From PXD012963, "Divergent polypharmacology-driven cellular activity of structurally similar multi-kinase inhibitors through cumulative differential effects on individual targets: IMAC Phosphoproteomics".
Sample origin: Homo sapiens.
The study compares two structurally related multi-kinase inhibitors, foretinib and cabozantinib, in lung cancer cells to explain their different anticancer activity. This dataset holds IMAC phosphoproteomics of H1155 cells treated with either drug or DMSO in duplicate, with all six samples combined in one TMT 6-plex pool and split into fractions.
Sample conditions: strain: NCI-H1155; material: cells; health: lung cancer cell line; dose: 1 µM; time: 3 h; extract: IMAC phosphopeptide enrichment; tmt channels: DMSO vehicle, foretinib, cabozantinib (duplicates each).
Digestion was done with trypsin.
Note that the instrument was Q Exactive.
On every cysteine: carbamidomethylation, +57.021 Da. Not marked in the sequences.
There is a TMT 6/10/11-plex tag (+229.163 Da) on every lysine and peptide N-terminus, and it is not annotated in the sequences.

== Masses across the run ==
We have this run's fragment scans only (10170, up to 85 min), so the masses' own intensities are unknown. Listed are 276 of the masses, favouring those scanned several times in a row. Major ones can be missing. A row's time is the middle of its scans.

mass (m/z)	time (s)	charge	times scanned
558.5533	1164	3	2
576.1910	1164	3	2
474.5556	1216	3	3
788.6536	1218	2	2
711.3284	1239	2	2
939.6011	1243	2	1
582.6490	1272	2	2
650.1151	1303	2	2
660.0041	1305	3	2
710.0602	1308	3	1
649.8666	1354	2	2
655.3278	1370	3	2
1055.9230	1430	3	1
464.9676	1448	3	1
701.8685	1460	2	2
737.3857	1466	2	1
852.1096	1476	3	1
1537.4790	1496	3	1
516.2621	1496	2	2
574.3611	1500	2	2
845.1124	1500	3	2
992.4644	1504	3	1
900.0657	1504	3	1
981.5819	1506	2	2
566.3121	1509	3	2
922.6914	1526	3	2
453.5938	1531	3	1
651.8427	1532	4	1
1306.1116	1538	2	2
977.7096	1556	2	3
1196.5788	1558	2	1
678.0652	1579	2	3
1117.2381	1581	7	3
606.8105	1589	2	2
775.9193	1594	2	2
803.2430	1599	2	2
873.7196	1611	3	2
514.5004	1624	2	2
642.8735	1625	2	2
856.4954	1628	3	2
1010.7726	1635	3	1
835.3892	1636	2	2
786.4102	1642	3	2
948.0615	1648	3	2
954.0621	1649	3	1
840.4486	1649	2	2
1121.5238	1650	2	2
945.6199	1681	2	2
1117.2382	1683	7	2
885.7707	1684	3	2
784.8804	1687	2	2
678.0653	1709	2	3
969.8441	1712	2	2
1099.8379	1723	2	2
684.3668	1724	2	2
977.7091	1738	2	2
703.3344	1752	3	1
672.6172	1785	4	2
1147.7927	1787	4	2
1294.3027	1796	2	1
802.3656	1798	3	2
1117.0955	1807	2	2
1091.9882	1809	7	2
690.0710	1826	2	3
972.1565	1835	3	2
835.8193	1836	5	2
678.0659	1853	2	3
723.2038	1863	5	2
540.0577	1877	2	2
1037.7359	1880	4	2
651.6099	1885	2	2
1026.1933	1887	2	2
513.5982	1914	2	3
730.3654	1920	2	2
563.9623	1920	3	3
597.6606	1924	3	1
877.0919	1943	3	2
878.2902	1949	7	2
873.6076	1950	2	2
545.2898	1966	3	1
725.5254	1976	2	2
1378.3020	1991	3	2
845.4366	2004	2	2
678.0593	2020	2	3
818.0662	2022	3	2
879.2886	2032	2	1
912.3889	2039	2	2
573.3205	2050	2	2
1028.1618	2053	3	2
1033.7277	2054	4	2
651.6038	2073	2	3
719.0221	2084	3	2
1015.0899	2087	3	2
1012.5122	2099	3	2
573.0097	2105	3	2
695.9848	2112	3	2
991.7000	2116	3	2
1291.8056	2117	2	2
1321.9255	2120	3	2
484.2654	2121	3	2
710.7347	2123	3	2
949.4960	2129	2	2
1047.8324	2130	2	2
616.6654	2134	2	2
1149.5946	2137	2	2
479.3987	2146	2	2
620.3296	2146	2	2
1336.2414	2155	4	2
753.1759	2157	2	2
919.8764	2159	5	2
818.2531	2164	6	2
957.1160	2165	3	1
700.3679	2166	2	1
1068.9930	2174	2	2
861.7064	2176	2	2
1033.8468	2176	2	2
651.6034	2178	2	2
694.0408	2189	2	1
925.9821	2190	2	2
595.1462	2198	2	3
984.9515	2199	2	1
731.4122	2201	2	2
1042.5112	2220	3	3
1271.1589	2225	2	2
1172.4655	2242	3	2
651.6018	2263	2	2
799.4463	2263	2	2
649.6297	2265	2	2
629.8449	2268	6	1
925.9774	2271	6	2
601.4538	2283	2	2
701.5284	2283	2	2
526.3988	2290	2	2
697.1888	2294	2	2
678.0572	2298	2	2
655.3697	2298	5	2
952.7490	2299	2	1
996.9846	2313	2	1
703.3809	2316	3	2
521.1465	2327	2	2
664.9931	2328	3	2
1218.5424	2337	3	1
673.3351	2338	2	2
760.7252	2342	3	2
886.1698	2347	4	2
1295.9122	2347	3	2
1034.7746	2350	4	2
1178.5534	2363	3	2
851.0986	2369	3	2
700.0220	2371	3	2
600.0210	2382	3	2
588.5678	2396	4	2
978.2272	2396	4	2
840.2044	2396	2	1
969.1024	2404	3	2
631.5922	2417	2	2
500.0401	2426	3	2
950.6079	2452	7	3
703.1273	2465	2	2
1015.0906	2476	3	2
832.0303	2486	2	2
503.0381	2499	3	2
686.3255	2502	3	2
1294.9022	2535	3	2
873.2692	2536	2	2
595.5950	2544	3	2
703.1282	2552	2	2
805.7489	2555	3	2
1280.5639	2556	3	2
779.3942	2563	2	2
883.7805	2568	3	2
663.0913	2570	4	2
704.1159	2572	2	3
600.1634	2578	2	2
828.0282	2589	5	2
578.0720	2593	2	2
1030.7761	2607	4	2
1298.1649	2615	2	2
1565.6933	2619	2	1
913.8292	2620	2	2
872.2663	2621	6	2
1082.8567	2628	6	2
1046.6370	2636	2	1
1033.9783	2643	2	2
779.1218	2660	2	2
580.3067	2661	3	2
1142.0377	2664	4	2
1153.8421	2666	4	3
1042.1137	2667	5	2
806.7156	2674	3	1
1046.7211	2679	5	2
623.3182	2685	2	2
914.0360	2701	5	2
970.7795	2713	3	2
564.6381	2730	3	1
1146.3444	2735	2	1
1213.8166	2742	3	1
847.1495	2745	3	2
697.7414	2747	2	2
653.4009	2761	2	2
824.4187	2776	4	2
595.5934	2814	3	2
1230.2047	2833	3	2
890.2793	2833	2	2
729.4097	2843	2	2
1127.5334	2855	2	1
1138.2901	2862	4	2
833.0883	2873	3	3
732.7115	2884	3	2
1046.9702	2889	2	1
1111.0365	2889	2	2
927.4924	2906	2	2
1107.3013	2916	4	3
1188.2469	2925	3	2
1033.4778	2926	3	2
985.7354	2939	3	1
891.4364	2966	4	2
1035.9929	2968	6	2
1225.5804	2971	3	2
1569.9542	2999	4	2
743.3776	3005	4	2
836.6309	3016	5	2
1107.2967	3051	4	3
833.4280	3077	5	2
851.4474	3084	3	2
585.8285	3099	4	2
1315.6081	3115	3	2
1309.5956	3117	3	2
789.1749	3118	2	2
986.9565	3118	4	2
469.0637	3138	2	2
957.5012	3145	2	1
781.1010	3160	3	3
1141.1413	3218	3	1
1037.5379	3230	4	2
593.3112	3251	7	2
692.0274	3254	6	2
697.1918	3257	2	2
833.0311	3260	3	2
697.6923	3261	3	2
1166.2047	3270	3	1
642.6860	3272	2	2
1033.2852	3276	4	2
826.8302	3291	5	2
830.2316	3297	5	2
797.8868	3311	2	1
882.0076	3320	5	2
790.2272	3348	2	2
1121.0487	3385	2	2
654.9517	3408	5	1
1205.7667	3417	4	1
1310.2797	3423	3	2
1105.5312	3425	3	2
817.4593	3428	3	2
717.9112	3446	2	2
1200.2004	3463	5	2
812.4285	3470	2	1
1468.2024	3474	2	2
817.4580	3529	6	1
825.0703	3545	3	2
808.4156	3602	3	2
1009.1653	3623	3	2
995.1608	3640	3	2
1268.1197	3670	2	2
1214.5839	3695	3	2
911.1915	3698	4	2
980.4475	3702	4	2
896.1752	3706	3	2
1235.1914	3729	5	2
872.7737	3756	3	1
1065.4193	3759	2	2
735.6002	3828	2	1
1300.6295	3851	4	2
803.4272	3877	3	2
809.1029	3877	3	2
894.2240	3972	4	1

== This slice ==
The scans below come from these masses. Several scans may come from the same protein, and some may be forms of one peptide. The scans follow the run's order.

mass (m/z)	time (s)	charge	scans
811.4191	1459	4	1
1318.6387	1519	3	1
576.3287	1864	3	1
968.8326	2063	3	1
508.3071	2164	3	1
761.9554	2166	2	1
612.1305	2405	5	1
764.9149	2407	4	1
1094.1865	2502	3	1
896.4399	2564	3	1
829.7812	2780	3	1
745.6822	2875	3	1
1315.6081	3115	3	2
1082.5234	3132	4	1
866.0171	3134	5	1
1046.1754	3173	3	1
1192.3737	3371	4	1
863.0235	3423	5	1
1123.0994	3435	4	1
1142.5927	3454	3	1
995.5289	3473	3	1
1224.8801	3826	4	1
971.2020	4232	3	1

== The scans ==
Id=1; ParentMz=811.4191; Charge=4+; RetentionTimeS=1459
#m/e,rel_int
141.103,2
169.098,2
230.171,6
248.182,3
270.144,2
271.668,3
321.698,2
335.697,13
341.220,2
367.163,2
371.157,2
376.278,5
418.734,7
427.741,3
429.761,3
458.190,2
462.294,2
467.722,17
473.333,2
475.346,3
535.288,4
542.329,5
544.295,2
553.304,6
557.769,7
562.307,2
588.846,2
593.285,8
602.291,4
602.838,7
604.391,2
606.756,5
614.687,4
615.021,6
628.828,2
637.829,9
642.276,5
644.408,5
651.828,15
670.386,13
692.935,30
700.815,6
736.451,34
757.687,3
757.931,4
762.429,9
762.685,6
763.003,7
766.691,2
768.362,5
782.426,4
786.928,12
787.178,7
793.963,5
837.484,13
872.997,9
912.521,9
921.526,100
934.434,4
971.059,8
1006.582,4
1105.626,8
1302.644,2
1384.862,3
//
Fragment annotation: {"376.278": "y1 +K", "475.346": "y2 +V", "604.391": "y3 +E", "644.408": "y7++", "1384.862": "y8 +P", "692.935": "y8++", "462.294": "y8+++", "736.451": "y9++ +S", "793.963": "y10++ +D", "837.484": "y11++ +S", "872.997": "y12++ +A", "921.526": "y13++ +P", "614.687": "y13+++", "971.059": "y14++ +V", "1006.582": "y15++ +A", "1105.626": "y17++ +PT", "768.362": "b4", "700.815": "b10++", "912.521": "y13-H2O++", "542.329": "b3-H3PO4", "271.668": "b3-H3PO4++", "670.386": "b4-H3PO4", "335.697": "b4-H3PO4++", "934.434": "b6-H3PO4", "467.722": "b6-H3PO4++", "606.756": "b8-H2O++", "602.291": "b9-H3PO4++", "642.276": "b9-H2O++", "1302.644": "b10-H3PO4", "651.828": "b10-H3PO4++", "141.103": "PA-CO internal", "169.098": "PA internal", "270.144": "PTA internal", "371.157": "PASD internal", "458.190": "PASDS internal", "230.171": "whole tag", "615.021": "y13+++ 13C"}
Candidate: RSS(ph)QPS(ph)PTAVPASDSPPTKQEVK isolated at M+1
P(correct): 0.50
Other possibilities: RS(ph)SQPS(ph)PTAVPASDSPPTKQEVK isolated at M+1, probability 0.45
These differ only in where the modification sits.
From: MAP7 domain-containing protein 1 (MAP7D1, Q3KQU3)

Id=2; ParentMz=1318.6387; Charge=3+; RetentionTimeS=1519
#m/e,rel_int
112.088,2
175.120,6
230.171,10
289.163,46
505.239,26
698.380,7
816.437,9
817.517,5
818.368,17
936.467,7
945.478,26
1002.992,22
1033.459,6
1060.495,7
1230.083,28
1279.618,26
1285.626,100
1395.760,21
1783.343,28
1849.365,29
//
Fragment annotation: {"175.120": "y1 +R", "289.163": "y3 +GG", "505.239": "y5 +TD", "818.368": "y8 +PTD", "1033.459": "y10 +SQ", "816.437": "y13++ +KLQ", "945.478": "y15++ +EE", "1002.992": "y16++ +D", "817.517": "b3 +TKE", "1395.760": "b8", "698.380": "b8++", "936.467": "y15-H2O++", "1230.083": "y21-H3PO4++", "112.088": "R-NH3 immonium", "230.171": "whole tag"}
Candidate: TKEYVSNDAAQS(ph)DDEEKLQSQPTDTDGGR isolated at M+2
P(correct): 0.90
From: WD repeat-containing protein 44 (WDR44, Q5JSH3)

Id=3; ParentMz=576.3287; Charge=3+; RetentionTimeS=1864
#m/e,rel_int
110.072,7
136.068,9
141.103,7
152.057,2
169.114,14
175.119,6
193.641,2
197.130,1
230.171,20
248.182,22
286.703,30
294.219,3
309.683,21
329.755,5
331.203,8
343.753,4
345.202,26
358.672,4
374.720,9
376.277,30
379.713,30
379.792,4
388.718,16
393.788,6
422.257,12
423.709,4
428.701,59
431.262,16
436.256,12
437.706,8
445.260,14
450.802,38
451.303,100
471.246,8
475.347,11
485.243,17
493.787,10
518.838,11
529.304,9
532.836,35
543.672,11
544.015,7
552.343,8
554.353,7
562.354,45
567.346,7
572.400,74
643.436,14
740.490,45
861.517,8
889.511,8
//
Fragment annotation: {"376.277": "y1 +K", "475.347": "y2 +V", "572.400": "y3 +P", "286.703": "y3++", "643.436": "y4 +A", "740.490": "y5 +P", "193.641": "b1++ +R", "358.672": "b3++ +YS(ph)", "437.706": "b5++ +AS", "309.683": "b3-H3PO4++", "345.202": "b4-H3PO4++", "388.718": "b5-H3PO4++", "428.701": "b5-H2O++", "889.511": "b6-H3PO4", "445.260": "b6-H3PO4++", "485.243": "b6-H2O++", "493.787": "b7-H3PO4++", "529.304": "b8-H3PO4++", "543.672": "precursor-H3PO4+++", "197.130": "PV internal", "230.171": "whole tag"}
Candidate: RYS(ph)ASLPAPVK
P(correct): 0.99
From: Tetratricopeptide repeat protein 39B (TTC39B, Q5VTQ0)

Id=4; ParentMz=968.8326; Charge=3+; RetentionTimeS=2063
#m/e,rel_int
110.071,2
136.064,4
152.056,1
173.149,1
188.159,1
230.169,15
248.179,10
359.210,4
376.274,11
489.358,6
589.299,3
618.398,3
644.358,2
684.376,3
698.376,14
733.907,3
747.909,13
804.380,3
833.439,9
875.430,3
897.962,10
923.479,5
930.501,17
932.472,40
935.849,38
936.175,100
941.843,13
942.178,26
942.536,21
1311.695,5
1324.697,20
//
Fragment annotation: {"376.274": "y1 +K", "489.358": "y2 +L", "618.398": "y3 +E", "359.210": "b1 +E", "589.299": "b3 +TE", "875.430": "b6 +NTA", "698.376": "b8++ +YK", "747.909": "b9++ +V", "833.439": "b11++ +GN", "897.962": "b12++ +E", "1311.695": "y10-H3PO4", "932.472": "b13-H3PO4++", "935.849": "precursor-H3PO4+++", "230.169": "whole tag", "936.175": "precursor-H3PO4+++ 13C"}
Candidate: ETENTAYKVGNES(ph)PVQELK isolated at M+1
P(correct): 0.95
From: WD repeat-containing protein 44 (WDR44, Q5JSH3)

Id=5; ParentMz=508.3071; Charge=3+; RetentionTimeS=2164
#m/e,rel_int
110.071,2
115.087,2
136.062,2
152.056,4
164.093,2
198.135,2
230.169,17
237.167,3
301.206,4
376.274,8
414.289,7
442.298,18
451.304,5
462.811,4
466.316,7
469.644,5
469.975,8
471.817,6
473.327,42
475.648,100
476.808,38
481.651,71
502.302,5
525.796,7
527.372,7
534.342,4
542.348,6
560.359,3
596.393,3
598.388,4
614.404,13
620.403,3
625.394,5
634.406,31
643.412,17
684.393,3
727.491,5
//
Fragment annotation: {"376.274": "y1 +K", "473.327": "y2 +P", "237.167": "y2++", "301.206": "b1 +A", "414.289": "b2 +L", "527.372": "b3 +L", "614.404": "b4 +S", "727.491": "b5 +L", "442.298": "b6++ +R", "525.796": "b7++ +S(ph)", "542.348": "y3-H3PO4", "596.393": "b4-H2O", "476.808": "b7-H3PO4++", "475.648": "precursor-H3PO4+++", "502.302": "precursor-H2O+++", "230.169": "whole tag"}
Candidate: ALLSLRS(ph)PK
P(correct): 0.99
From: Melanoma-associated antigen D2 (MAGED2, Q9UNF1)

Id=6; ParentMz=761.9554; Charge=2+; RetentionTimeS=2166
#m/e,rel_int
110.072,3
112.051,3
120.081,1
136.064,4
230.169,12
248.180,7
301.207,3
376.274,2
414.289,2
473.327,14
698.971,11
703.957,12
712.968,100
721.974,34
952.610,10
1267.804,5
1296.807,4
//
Same neutral mass as scan 5, at another charge and at about the same time. The peaks in common include that scan's b1, b2, y1 and y2.
Fragment annotation: {"376.274": "y1 +K", "473.327": "y2 +P", "301.207": "b1 +A", "414.289": "b2 +L", "952.610": "b7-H3PO4", "712.968": "precursor-H3PO4++", "230.169": "whole tag"}
Candidate: ALLSLRS(ph)PK
P(correct): 0.85
Other possibilities: ALLS(ph)LRSPK, probability 0.10
These differ only in where the modification sits.
From: Melanoma-associated antigen D2 (MAGED2, Q9UNF1)

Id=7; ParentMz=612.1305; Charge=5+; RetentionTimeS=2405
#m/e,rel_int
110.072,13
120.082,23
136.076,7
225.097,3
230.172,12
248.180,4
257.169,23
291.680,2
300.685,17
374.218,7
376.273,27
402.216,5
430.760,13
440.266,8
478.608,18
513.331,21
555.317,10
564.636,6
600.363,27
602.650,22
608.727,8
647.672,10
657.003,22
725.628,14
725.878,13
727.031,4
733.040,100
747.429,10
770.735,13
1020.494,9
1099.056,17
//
Fragment annotation: {"376.273": "y1 +K", "513.331": "y2 +H", "257.169": "y2++", "600.363": "y3 +S", "300.685": "y3++", "747.429": "y4 +F", "374.218": "y4++", "430.760": "y5++ +L", "402.216": "b2 +GD", "440.266": "b6+++", "478.608": "b7+++ +D", "564.636": "b9+++ +EE", "602.650": "b10+++ +N", "657.003": "b11+++ +Y", "1099.056": "b13++ +LD", "733.040": "b13+++", "770.735": "b14+++ +L", "291.680": "y3-H2O++", "608.727": "precursor-NH3^5", "225.097": "SH internal", "110.072": "H immonium", "120.082": "F immonium", "136.076": "Y immonium"}
Candidate: GDSKKDDEENYLDLFSHK
P(correct): 0.99
From: KH domain-containing, RNA-binding, signal transduction-associated protein 1 (KHDRBS1, Q07666)

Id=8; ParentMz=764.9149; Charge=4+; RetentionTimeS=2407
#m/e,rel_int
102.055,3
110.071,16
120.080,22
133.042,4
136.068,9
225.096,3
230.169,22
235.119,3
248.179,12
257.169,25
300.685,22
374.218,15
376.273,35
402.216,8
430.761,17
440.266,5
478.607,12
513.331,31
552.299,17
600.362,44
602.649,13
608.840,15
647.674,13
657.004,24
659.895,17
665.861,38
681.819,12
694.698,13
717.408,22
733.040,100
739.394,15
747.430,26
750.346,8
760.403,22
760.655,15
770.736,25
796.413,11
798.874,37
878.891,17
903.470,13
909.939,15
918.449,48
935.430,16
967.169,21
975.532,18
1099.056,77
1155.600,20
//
Same neutral mass as scan 7, at another charge and at about the same time. The peaks in common include scan 7's y1, y2, y2++, y3, y3++, y4, y4++ and y5++.
Fragment annotation: {"376.273": "y1 +K", "513.331": "y2 +H", "257.169": "y2++", "600.362": "y3 +S", "300.685": "y3++", "747.430": "y4 +F", "374.218": "y4++", "430.761": "y5++ +L", "975.532": "y6 +D", "402.216": "b2 +GD", "659.895": "b6++", "440.266": "b6+++", "717.408": "b7++ +D", "478.607": "b7+++", "903.470": "b10++ +EEN", "602.649": "b10+++", "657.004": "b11+++ +Y", "694.698": "b12+++ +L", "1099.056": "b13++ +D", "733.040": "b13+++", "1155.600": "b14++ +L", "770.736": "b14+++", "760.403": "precursor-H2O++++", "760.655": "precursor-NH3++++", "225.096": "SH internal", "102.055": "E immonium", "110.071": "H immonium", "120.080": "F immonium", "230.169": "whole tag"}
Candidate: GDSKKDDEENYLDLFSHK
P(correct): 0.99
From: KH domain-containing, RNA-binding, signal transduction-associated protein 1 (KHDRBS1, Q07666)

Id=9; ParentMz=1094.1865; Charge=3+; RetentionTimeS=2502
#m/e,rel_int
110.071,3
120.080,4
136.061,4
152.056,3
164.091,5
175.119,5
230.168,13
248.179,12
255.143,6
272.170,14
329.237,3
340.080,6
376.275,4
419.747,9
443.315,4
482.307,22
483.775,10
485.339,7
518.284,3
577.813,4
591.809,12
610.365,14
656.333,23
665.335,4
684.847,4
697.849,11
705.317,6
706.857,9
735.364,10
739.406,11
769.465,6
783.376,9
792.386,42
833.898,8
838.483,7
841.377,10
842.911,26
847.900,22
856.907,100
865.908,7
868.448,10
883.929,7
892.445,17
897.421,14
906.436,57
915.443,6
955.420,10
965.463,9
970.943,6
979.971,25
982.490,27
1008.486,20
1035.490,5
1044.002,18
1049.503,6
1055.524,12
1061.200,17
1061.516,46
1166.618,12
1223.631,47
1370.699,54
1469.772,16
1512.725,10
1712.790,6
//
Fragment annotation: {"175.119": "y1 +R", "272.170": "y2 +P", "482.307": "y4 +PL", "610.365": "y5 +Q", "739.406": "y6 +E", "868.448": "y7 +E", "982.490": "y8 +N", "1166.618": "y10 +AL", "1223.631": "y11 +G", "1370.699": "y12 +F", "1469.772": "y13 +V", "329.237": "b1 +V", "485.339": "b2 +R", "769.465": "b4 +HF", "705.317": "b9++", "841.377": "b12++ +TGN", "255.143": "y2-NH3", "965.463": "y8-NH3", "838.483": "b5-H3PO4", "419.747": "b5-H3PO4++", "483.775": "b6-H3PO4++", "591.809": "b8-H3PO4++", "656.333": "b9-H3PO4++", "706.857": "b10-H3PO4++", "735.364": "b11-H3PO4++", "792.386": "b12-H3PO4++", "856.907": "b13-H3PO4++", "906.436": "b14-H3PO4++", "979.971": "b15-H3PO4++", "1008.486": "b16-H3PO4++", "1044.002": "b17-H3PO4++", "1061.200": "precursor-H3PO4+++", "110.071": "H immonium", "120.080": "F immonium", "230.168": "whole tag"}
Candidate: VRHFS(ph)QSEETGNEVFGALNEEQPLPR isolated at M+1
P(correct): 0.99
From: Ral GTPase-activating protein subunit alpha-1 (RALGAPA1, Q6GYQ0)

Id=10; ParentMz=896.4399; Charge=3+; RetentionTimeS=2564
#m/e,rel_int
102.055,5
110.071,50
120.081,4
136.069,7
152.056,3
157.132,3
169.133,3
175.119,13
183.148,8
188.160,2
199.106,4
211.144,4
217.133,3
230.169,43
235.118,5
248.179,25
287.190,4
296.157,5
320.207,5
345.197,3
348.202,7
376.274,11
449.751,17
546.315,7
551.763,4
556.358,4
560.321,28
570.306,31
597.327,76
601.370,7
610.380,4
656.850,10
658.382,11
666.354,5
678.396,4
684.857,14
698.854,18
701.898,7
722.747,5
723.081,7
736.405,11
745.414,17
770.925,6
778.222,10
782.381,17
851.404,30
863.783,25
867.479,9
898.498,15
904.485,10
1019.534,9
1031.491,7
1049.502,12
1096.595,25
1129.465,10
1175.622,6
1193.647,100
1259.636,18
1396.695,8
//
Fragment annotation: {"175.119": "y1 +R", "296.157": "y5++", "898.498": "y8 +PPI", "449.751": "y8++", "1096.595": "y10 +PT", "1193.647": "y11 +P", "597.327": "y11++", "770.925": "y14++ +PLH", "287.190": "b1 +G", "570.306": "b4 +PGE", "782.381": "b6 +PD", "656.850": "y12-H2O++", "904.485": "y17-H3PO4++", "851.404": "b7-H3PO4", "1049.502": "b9-H3PO4", "1129.465": "b9-H2O", "1259.636": "b11-H3PO4", "1396.695": "b12-H3PO4", "698.854": "b12-H3PO4++", "863.783": "precursor-H3PO4+++", "183.148": "PL-CO internal", "199.106": "PT internal", "211.144": "PL internal", "235.118": "HP internal", "348.202": "PLH internal", "102.055": "E immonium", "110.071": "H immonium", "230.169": "whole tag"}
Candidate: GPGEPDS(ph)PTPLHPPTPPILSTDR
P(correct): 0.90
Other possibilities: GPGEPDSPT(ph)PLHPPTPPILSTDR, probability 0.05
These differ only in where the modification sits.
From: Histone-lysine N-methyltransferase 2A (KMT2A, Q03164)

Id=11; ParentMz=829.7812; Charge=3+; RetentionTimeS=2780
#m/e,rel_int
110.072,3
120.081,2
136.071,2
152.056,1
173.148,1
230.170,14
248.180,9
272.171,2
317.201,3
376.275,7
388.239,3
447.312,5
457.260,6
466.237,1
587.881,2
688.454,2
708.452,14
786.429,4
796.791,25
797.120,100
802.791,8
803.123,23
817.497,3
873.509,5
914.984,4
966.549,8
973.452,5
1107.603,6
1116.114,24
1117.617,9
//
Fragment annotation: {"376.275": "y1 +K", "447.312": "y2 +A", "688.454": "y4 +QI", "817.497": "y5 +E", "587.881": "y6++ +K", "708.452": "y8++ +QL", "873.509": "y12++", "966.549": "y13++ +W", "317.201": "b1 +S", "388.239": "b2 +A", "457.260": "b3-H3PO4", "973.452": "b8-H3PO4", "786.429": "b11-H3PO4++", "914.984": "b13-H3PO4++", "796.791": "precursor-H3PO4+++", "230.170": "whole tag", "797.120": "precursor-H3PO4+++ 13C"}
Candidate: SAS(ph)WGSADQLKEQIAK isolated at M+1
P(correct): 0.98
From: Glucocorticoid-induced transcript 1 protein (GLCCI1, Q86VQ1)

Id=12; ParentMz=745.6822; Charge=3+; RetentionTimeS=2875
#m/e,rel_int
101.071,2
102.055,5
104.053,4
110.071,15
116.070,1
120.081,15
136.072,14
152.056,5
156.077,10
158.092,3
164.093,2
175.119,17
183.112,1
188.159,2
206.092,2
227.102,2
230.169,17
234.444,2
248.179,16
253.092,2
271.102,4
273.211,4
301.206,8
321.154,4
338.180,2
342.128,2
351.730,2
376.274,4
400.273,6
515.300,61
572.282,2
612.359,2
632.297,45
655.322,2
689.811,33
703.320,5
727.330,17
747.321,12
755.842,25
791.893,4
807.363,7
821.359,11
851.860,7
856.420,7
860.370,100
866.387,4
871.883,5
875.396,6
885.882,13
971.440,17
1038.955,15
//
Fragment annotation: {"175.119": "y1 +R", "338.180": "y2 +Y", "572.282": "y4 +SF", "703.320": "y5 +M", "632.297": "y9++", "689.811": "y10++ +D", "747.321": "y11++ +D", "860.370": "y13++ +PE", "301.206": "b1 +A", "400.273": "b2 +V", "515.300": "b3 +D", "612.359": "b4 +P", "856.420": "b6 +ED", "971.440": "b7 +D", "875.396": "b13++", "158.092": "y1-NH3", "321.154": "y2-NH3", "851.860": "y13-NH3++", "866.387": "b13-H2O++", "273.211": "a1", "227.102": "PE internal", "342.128": "DPE internal", "101.071": "Q immonium", "102.055": "E immonium", "104.053": "M immonium", "120.081": "F immonium", "230.169": "whole tag"}
Candidate: AVDPEDDFQREMSFYR isolated at M+1
P(correct): 0.99
From: Probable rRNA-processing protein EBP2 (EBNA1BP2, Q99848)

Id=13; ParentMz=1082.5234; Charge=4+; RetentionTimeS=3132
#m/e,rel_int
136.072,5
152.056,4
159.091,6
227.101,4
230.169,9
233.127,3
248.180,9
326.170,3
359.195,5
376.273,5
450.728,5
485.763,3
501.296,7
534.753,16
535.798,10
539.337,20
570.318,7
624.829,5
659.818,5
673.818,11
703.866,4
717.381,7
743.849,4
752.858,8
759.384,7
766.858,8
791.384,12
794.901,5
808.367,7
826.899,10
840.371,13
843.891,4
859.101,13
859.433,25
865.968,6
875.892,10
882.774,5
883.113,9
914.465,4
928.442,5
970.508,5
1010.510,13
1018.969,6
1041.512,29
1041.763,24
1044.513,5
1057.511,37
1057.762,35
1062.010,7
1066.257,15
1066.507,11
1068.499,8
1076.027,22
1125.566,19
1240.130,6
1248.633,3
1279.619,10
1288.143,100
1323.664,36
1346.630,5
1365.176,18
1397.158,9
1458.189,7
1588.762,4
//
Fragment annotation: {"376.273": "y1 +K", "539.337": "y2 +Y", "535.798": "y6++", "865.968": "y10++", "1010.510": "y12++ +CE", "1076.027": "y13++ +M", "1125.566": "y14++ +V", "1288.143": "y17++ +PEV", "859.101": "y17+++", "1323.664": "y18++ +A", "882.774": "y18+++", "501.296": "b2 +RD", "928.442": "b5 +S(ph)FI", "1346.630": "b9", "673.818": "b9++", "766.858": "b10++ +W", "840.371": "b11++ +M(ox)", "875.892": "b12++ +A", "1279.619": "y17-NH3++", "570.318": "b3-H3PO4", "717.381": "b4-H3PO4", "359.195": "b4-H3PO4++", "1068.499": "b7-H2O", "534.753": "b7-H2O++", "624.829": "b9-H3PO4++", "791.384": "b11-H3PO4++", "826.899": "b12-H3PO4++", "1057.511": "precursor-H3PO4++++", "227.101": "PE internal", "326.170": "PEV internal", "159.091": "W immonium", "230.169": "whole tag", "859.433": "y17+++ 13C", "883.113": "y18+++ 13C", "1057.762": "precursor-H3PO4++++ 13C"}
Candidate: RDS(ph)FIGTPYWM(ox)APEVVMCETSKDRPYDYK isolated at M+2
P(correct): 0.98
From: STE20-like serine/threonine-protein kinase (SLK, Q9H2G2)

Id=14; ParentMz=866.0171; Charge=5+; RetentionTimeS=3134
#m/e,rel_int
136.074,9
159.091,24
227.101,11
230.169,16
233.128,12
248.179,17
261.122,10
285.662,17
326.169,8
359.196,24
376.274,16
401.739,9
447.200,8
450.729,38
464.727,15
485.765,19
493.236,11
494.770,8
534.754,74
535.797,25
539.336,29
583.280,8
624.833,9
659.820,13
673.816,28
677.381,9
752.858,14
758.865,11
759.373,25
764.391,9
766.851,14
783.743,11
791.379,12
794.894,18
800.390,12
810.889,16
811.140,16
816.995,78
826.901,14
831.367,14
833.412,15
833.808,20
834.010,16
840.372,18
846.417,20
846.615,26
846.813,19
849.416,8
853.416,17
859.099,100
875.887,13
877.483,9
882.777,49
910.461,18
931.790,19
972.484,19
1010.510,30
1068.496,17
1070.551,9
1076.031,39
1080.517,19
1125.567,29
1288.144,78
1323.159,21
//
Fragment annotation: {"376.274": "y1 +K", "539.336": "y2 +Y", "535.797": "y6++", "1010.510": "y12++", "1076.031": "y13++ +M", "1125.567": "y14++ +V", "1288.144": "y17++ +PEV", "859.099": "y17+++", "882.777": "y18+++ +A", "931.790": "y19+++ +M(ox)", "1080.517": "y22+++ +PYW", "464.727": "b5++", "493.236": "b6++ +G", "673.816": "b9++ +TPY", "766.851": "b10++ +W", "840.372": "b11++ +M(ox)", "875.887": "b12++ +A", "285.662": "b3-H3PO4++", "359.196": "b4-H3PO4++", "1068.496": "b7-H2O", "494.770": "b7-H3PO4++", "534.754": "b7-H2O++", "583.280": "b8-H2O++", "624.833": "b9-H3PO4++", "791.379": "b11-H3PO4++", "831.367": "b11-H2O++", "826.901": "b12-H3PO4++", "227.101": "PE internal", "233.128": "PY-CO internal", "261.122": "PY internal", "326.169": "PEV internal", "447.200": "PYW internal", "136.074": "Y immonium", "159.091": "W immonium", "230.169": "whole tag"}
Candidate: RDS(ph)FIGTPYWM(ox)APEVVMCETSKDRPYDYK isolated at M+1
P(correct): 0.99
From: STE20-like serine/threonine-protein kinase (SLK, Q9H2G2)

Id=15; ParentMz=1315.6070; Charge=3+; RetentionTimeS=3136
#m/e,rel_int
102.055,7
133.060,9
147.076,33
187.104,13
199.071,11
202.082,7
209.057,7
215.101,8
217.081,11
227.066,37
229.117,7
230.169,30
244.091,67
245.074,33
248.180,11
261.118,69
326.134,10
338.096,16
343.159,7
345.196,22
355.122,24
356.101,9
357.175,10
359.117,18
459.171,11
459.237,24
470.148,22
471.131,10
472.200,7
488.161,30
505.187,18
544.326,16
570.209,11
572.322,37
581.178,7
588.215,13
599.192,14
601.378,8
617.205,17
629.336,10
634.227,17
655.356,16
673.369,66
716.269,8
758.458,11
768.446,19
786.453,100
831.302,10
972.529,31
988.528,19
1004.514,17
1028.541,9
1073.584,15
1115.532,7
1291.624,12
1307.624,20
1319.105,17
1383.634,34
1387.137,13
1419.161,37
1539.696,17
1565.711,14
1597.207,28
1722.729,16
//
Fragment annotation: none made
Candidate: unidentified

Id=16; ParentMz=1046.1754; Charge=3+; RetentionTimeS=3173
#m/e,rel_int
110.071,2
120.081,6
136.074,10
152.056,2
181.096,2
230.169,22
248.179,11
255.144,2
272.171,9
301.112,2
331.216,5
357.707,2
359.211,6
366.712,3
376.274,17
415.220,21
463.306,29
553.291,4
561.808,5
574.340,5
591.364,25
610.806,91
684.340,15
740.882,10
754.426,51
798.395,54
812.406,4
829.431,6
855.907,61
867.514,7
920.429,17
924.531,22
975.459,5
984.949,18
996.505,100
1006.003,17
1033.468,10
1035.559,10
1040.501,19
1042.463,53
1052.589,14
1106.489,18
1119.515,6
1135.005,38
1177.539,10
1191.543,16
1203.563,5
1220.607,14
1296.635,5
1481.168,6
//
Fragment annotation: {"376.274": "y1 +K", "463.306": "y2 +S", "591.364": "y3 +Q", "754.426": "y4 +Y", "867.514": "y5 +I", "924.531": "y6 +G", "1052.589": "y7 +Q", "359.211": "b1 +E", "357.707": "b4++ +AQR", "829.431": "b5 +D", "415.220": "b5++", "553.291": "b7++ +YL", "1220.607": "b8 +D", "610.806": "b8++", "684.340": "b9++ +F", "740.882": "b10++ +L", "798.395": "b11++ +D", "855.907": "b12++ +D", "920.429": "b13++ +E", "984.949": "b14++ +E", "1042.463": "b15++ +D", "1106.489": "b16++ +Q", "1135.005": "b17++ +G", "1191.543": "b18++ +I", "574.340": "y3-NH3", "1035.559": "y7-NH3", "812.406": "b5-NH3", "1033.468": "b15-H2O++", "331.216": "a1", "301.112": "DQG internal", "120.081": "F immonium", "136.074": "Y immonium", "230.169": "whole tag"}
Candidate: EAQRDYLDFLDDEEDQGIYQSK isolated at M+1
P(correct): 0.99
From: DNA replication licensing factor MCM3 (MCM3, P25205)

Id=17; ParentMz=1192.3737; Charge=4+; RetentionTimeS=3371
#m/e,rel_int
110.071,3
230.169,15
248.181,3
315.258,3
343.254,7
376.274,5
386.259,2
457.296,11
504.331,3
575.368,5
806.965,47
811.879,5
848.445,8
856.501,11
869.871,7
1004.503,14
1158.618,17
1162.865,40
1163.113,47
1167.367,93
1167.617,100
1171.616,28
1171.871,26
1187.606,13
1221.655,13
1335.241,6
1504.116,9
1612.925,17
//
Fragment annotation: {"376.274": "y1 +K", "504.331": "y2 +Q", "575.368": "y3 +A", "1158.618": "y8", "1612.925": "y10 +PK", "806.965": "y10++", "856.501": "y11++ +V", "343.254": "b1 +I", "457.296": "b2 +N", "848.445": "b5 +PYM", "869.871": "b12++", "1004.503": "b7-H3PO4", "315.258": "a1", "1167.367": "precursor-H3PO4++++", "1187.606": "precursor-NH3++++", "110.071": "H immonium", "230.169": "whole tag", "1167.617": "precursor-H3PO4++++ 13C"}
Candidate: INPYMSS(ph)PCHIEMILTEKEQIVPKPEEEVAQK isolated at M+2
P(correct): 0.70
Other possibilities: INPYMS(ph)SPCHIEMILTEKEQIVPKPEEEVAQK isolated at M+2, probability 0.20
These differ only in where the modification sits.
From: Large ribosomal subunit protein uL22 (RPL17, P18621)

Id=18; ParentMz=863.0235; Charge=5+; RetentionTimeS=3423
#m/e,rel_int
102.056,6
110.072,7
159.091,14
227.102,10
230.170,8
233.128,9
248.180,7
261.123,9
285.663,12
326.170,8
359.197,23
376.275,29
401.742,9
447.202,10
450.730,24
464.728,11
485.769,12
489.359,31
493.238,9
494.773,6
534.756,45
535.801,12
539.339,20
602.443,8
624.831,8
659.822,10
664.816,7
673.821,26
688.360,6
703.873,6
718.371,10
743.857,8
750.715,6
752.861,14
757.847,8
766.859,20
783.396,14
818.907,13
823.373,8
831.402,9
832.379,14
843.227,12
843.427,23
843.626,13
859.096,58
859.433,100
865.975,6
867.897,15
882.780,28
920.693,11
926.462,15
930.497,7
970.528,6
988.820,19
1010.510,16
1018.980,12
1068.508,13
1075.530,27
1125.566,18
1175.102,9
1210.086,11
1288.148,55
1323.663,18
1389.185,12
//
Fragment annotation: {"376.275": "y1 +K", "539.339": "y2 +Y", "865.975": "y10++", "930.497": "y11++ +E", "1010.510": "y12++ +C", "1125.566": "y14++ +VM", "750.715": "y14+++", "1175.102": "y15++ +V", "1288.148": "y17++ +PE", "859.096": "y17+++", "1323.663": "y18++ +A", "882.780": "y18+++", "1389.185": "y19++ +M", "926.462": "y19+++", "464.728": "b5++", "493.238": "b6++ +G", "673.821": "b9++ +TPY", "766.859": "b10++ +W", "832.379": "b11++ +M", "867.897": "b12++ +A", "285.663": "b3-H3PO4++", "359.197": "b4-H3PO4++", "1068.508": "b7-H2O", "494.773": "b7-H3PO4++", "534.756": "b7-H2O++", "624.831": "b9-H3PO4++", "664.816": "b9-H2O++", "757.847": "b10-H2O++", "783.396": "b11-H3PO4++", "823.373": "b11-H2O++", "818.907": "b12-H3PO4++", "227.102": "PE internal", "233.128": "PY-CO internal", "261.123": "PY internal", "326.170": "PEV internal", "447.202": "PYW internal", "102.056": "E immonium", "159.091": "W immonium", "230.170": "whole tag", "859.433": "y17+++ 13C"}
Candidate: RDS(ph)FIGTPYWMAPEVVMCETSKDRPYDYK isolated at M+2
P(correct): 0.99
From: STE20-like serine/threonine-protein kinase (SLK, Q9H2G2)

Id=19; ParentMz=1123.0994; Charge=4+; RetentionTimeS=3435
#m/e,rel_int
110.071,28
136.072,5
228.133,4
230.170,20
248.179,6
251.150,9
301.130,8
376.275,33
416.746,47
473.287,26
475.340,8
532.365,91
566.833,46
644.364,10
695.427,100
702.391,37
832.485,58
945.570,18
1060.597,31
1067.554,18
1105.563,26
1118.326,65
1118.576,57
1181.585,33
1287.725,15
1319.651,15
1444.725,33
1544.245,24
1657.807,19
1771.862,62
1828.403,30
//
Fragment annotation: {"376.275": "y1 +K", "475.340": "y2 +V", "532.365": "y3 +G", "695.427": "y4 +Y", "832.485": "y5 +H", "416.746": "y5++", "945.570": "y6 +I", "473.287": "y6++", "1060.597": "y7 +D", "1287.725": "y9 +NI", "644.364": "y9++", "566.833": "b6++", "702.391": "b9++ +VGD", "1067.554": "b22+++", "1105.563": "b23+++ +N", "228.133": "NI internal", "251.150": "IH internal", "301.130": "HY internal", "110.071": "H immonium", "230.170": "whole tag"}
Candidate: STLKEDVGDEGEEEKEFISYNINIDIHYGVK isolated at M+2
P(correct): 0.80
Other possibilities: STLKEDVGDEGEEEKEFISYN(deam)INIDIHYGVK isolated at M+1, probability 0.05
Deamidation and a 13C precursor both add about 1 Da.
From: Cytoplasmic dynein 1 heavy chain 1 (DYNC1H1, Q14204)

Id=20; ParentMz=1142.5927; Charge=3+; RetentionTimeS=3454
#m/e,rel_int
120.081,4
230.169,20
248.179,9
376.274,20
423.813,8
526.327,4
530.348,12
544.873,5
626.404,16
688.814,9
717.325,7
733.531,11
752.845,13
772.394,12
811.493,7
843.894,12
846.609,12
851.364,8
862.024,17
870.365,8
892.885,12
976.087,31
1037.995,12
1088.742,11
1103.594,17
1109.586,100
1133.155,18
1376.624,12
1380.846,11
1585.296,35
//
Fragment annotation: {"376.274": "y1 +K", "733.531": "y2 +K", "846.609": "y3 +L", "423.813": "y3++", "1088.742": "y5 +LE", "544.873": "y5++", "626.404": "y6++ +Y", "1380.846": "y7 +E", "811.493": "y9++ +LQ", "862.024": "y10++ +T", "1133.155": "y16++", "870.365": "b5", "851.364": "b14++", "526.327": "b3-H3PO4", "772.394": "b5-H3PO4", "1376.624": "b11-H3PO4", "688.814": "b11-H3PO4++", "717.325": "b12-H3PO4++", "752.845": "b13-H3PO4++", "892.885": "b15-H2O++", "1037.995": "b18-H3PO4++", "230.169": "whole tag"}
Candidate: ARS(ph)MDSSDLSDGAVTLQEYLELKK isolated at M+2
P(correct): 0.95
From: ARF GTPase-activating protein GIT1 (GIT1, Q9Y2X7)

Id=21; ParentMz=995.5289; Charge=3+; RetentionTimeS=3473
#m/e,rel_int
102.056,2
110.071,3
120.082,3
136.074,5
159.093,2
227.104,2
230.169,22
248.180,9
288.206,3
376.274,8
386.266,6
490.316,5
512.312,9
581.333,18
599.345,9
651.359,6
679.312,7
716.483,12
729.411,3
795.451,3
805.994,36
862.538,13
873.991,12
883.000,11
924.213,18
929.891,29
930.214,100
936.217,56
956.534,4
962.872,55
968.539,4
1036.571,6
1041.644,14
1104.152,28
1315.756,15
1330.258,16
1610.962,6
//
Fragment annotation: {"376.274": "y1 +K", "490.316": "y2 +N", "716.483": "y4 +IL", "1041.644": "y7 +LPD", "805.994": "y10++ +PKD", "862.538": "y11++ +I", "1104.152": "y16++", "386.266": "b1 +R", "512.312": "b3-H3PO4", "679.312": "b4-H3PO4", "230.169": "whole tag"}
Candidate: RGS(ph)S(ph)PGSLEIPKDLPDILNK isolated at M+1
P(correct): 0.50
Other possibilities: RGSS(ph)PGS(ph)LEIPKDLPDILNK isolated at M+1, probability 0.25; RGS(ph)SPGS(ph)LEIPKDLPDILNK isolated at M+1, probability 0.10
These differ only in where the modification sits.
From: Ral GTPase-activating protein subunit alpha-1 (RALGAPA1, Q6GYQ0)

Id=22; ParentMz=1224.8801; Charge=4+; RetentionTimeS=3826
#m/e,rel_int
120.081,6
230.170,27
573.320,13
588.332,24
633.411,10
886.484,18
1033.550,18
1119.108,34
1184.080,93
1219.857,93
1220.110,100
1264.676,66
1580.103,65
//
Fragment annotation: {"633.411": "y4", "588.332": "y8++", "1184.080": "y18++", "573.320": "b4", "886.484": "b7 +LEA", "1033.550": "b8 +F", "1119.108": "b16++", "1264.676": "b18++ +YQ", "1220.110": "precursor-NH3++++", "120.081": "F immonium", "230.170": "whole tag"}
Candidate: AANSLEAFIFETQDKLYQPEYQEVSTEEQREEISGK isolated at M+2
P(correct): 0.60
From: Hypoxia up-regulated protein 1 (HYOU1, Q9Y4L1), if the peptide is right

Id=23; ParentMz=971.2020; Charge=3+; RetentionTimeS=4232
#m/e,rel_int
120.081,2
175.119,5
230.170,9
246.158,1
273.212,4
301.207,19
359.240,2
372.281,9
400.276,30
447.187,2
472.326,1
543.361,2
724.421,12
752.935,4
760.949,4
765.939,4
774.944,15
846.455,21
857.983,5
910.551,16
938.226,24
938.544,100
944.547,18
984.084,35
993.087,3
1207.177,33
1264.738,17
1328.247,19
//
Fragment annotation: {"175.119": "y1 +R", "246.158": "y2 +A", "359.240": "y3 +L", "472.326": "y4 +L", "543.361": "y5 +A", "301.207": "b1 +A", "400.276": "b2 +V", "846.455": "b6", "724.421": "b9++ +FPK", "774.944": "b10++ +T", "1264.738": "y12-H3PO4", "910.551": "y15-H3PO4++", "984.084": "y16-H3PO4++", "1207.177": "y20-H3PO4++", "765.939": "b10-H2O++", "857.983": "b12-H3PO4++", "273.212": "a1", "372.281": "a2", "447.187": "PSFD internal", "120.081": "F immonium", "230.170": "whole tag"}
Candidate: AVPSFDFPKTPS(ph)SQNLLALLAR isolated at M+1
P(correct): 0.55
Other possibilities: AVPSFDFPKT(ph)PSSQNLLALLAR isolated at M+1, probability 0.30; AVPSFDFPKTPSS(ph)QNLLALLAR isolated at M+1, probability 0.15
These differ only in where the modification sits.
From: Serine/threonine-protein kinase ULK1 (ULK1, O75385)

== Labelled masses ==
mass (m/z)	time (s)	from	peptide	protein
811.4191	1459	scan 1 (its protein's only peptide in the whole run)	RSS(ph)QPS(ph)PTAVPASDSPPTKQEVK isolated at M+1 (site uncertain)	MAP7D1 (rests on one peptide)
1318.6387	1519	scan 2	TKEYVSNDAAQS(ph)DDEEKLQSQPTDTDGGR isolated at M+2	WDR44
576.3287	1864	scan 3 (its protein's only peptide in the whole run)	RYS(ph)ASLPAPVK	TTC39B (rests on one peptide)
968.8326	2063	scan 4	ETENTAYKVGNES(ph)PVQELK isolated at M+1	WDR44
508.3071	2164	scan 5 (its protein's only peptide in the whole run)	ALLSLRS(ph)PK	MAGED2 (rests on one peptide)
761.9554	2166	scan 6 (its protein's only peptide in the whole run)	ALLSLRS(ph)PK (site uncertain)	MAGED2 (rests on one peptide)
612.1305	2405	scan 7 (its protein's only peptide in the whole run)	GDSKKDDEENYLDLFSHK	KHDRBS1 (rests on one peptide)
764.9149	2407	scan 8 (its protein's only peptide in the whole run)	GDSKKDDEENYLDLFSHK	KHDRBS1 (rests on one peptide)
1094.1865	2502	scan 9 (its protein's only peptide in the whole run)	VRHFS(ph)QSEETGNEVFGALNEEQPLPR isolated at M+1	RALGAPA1 (rests on one peptide)
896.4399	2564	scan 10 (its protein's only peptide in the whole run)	GPGEPDS(ph)PTPLHPPTPPILSTDR (site uncertain)	KMT2A (rests on one peptide)
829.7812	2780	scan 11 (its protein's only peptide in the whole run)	SAS(ph)WGSADQLKEQIAK isolated at M+1	GLCCI1 (rests on one peptide)
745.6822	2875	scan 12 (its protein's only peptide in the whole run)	AVDPEDDFQREMSFYR isolated at M+1	EBNA1BP2 (rests on one peptide)
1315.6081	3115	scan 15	unlabelled	-
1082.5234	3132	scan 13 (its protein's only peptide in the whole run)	RDS(ph)FIGTPYWM(ox)APEVVMCETSKDRPYDYK isolated at M+2	SLK (rests on one peptide)
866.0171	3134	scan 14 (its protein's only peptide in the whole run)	RDS(ph)FIGTPYWM(ox)APEVVMCETSKDRPYDYK isolated at M+1	SLK (rests on one peptide)
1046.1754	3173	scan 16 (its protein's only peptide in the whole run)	EAQRDYLDFLDDEEDQGIYQSK isolated at M+1	MCM3 (rests on one peptide)
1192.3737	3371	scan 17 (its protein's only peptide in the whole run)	INPYMSS(ph)PCHIEMILTEKEQIVPKPEEEVAQK isolated at M+2 (site uncertain)	RPL17 (rests on one peptide)
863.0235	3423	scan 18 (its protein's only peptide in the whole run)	RDS(ph)FIGTPYWMAPEVVMCETSKDRPYDYK isolated at M+2	SLK (rests on one peptide)
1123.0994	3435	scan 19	STLKEDVGDEGEEEKEFISYNINIDIHYGVK isolated at M+2 (uncertain)	DYNC1H1
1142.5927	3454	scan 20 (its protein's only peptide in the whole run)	ARS(ph)MDSSDLSDGAVTLQEYLELKK isolated at M+2	GIT1 (rests on one peptide)
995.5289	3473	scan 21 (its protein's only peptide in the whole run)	RGS(ph)S(ph)PGSLEIPKDLPDILNK isolated at M+1 (site uncertain)	RALGAPA1 (rests on one peptide)
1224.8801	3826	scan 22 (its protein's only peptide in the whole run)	AANSLEAFIFETQDKLYQPEYQEVSTEEQREEISGK isolated at M+2 (uncertain)	HYOU1, if the peptide is right (rests on one peptide)
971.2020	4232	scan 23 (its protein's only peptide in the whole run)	AVPSFDFPKTPS(ph)SQNLLALLAR isolated at M+1 (site uncertain)	ULK1 (rests on one peptide)

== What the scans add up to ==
- Scans 2 and 4: 2 peptides of WD repeat-containing protein 44 (WDR44, Q5JSH3). These scans cover residues 38-56 and 392-420 of its 913 residues.
- Scans 9 and 21: 2 peptides of Ral GTPase-activating protein subunit alpha-1 (RALGAPA1, Q6GYQ0). These scans cover residues 769-794 and 858-877 of its 2036 residues.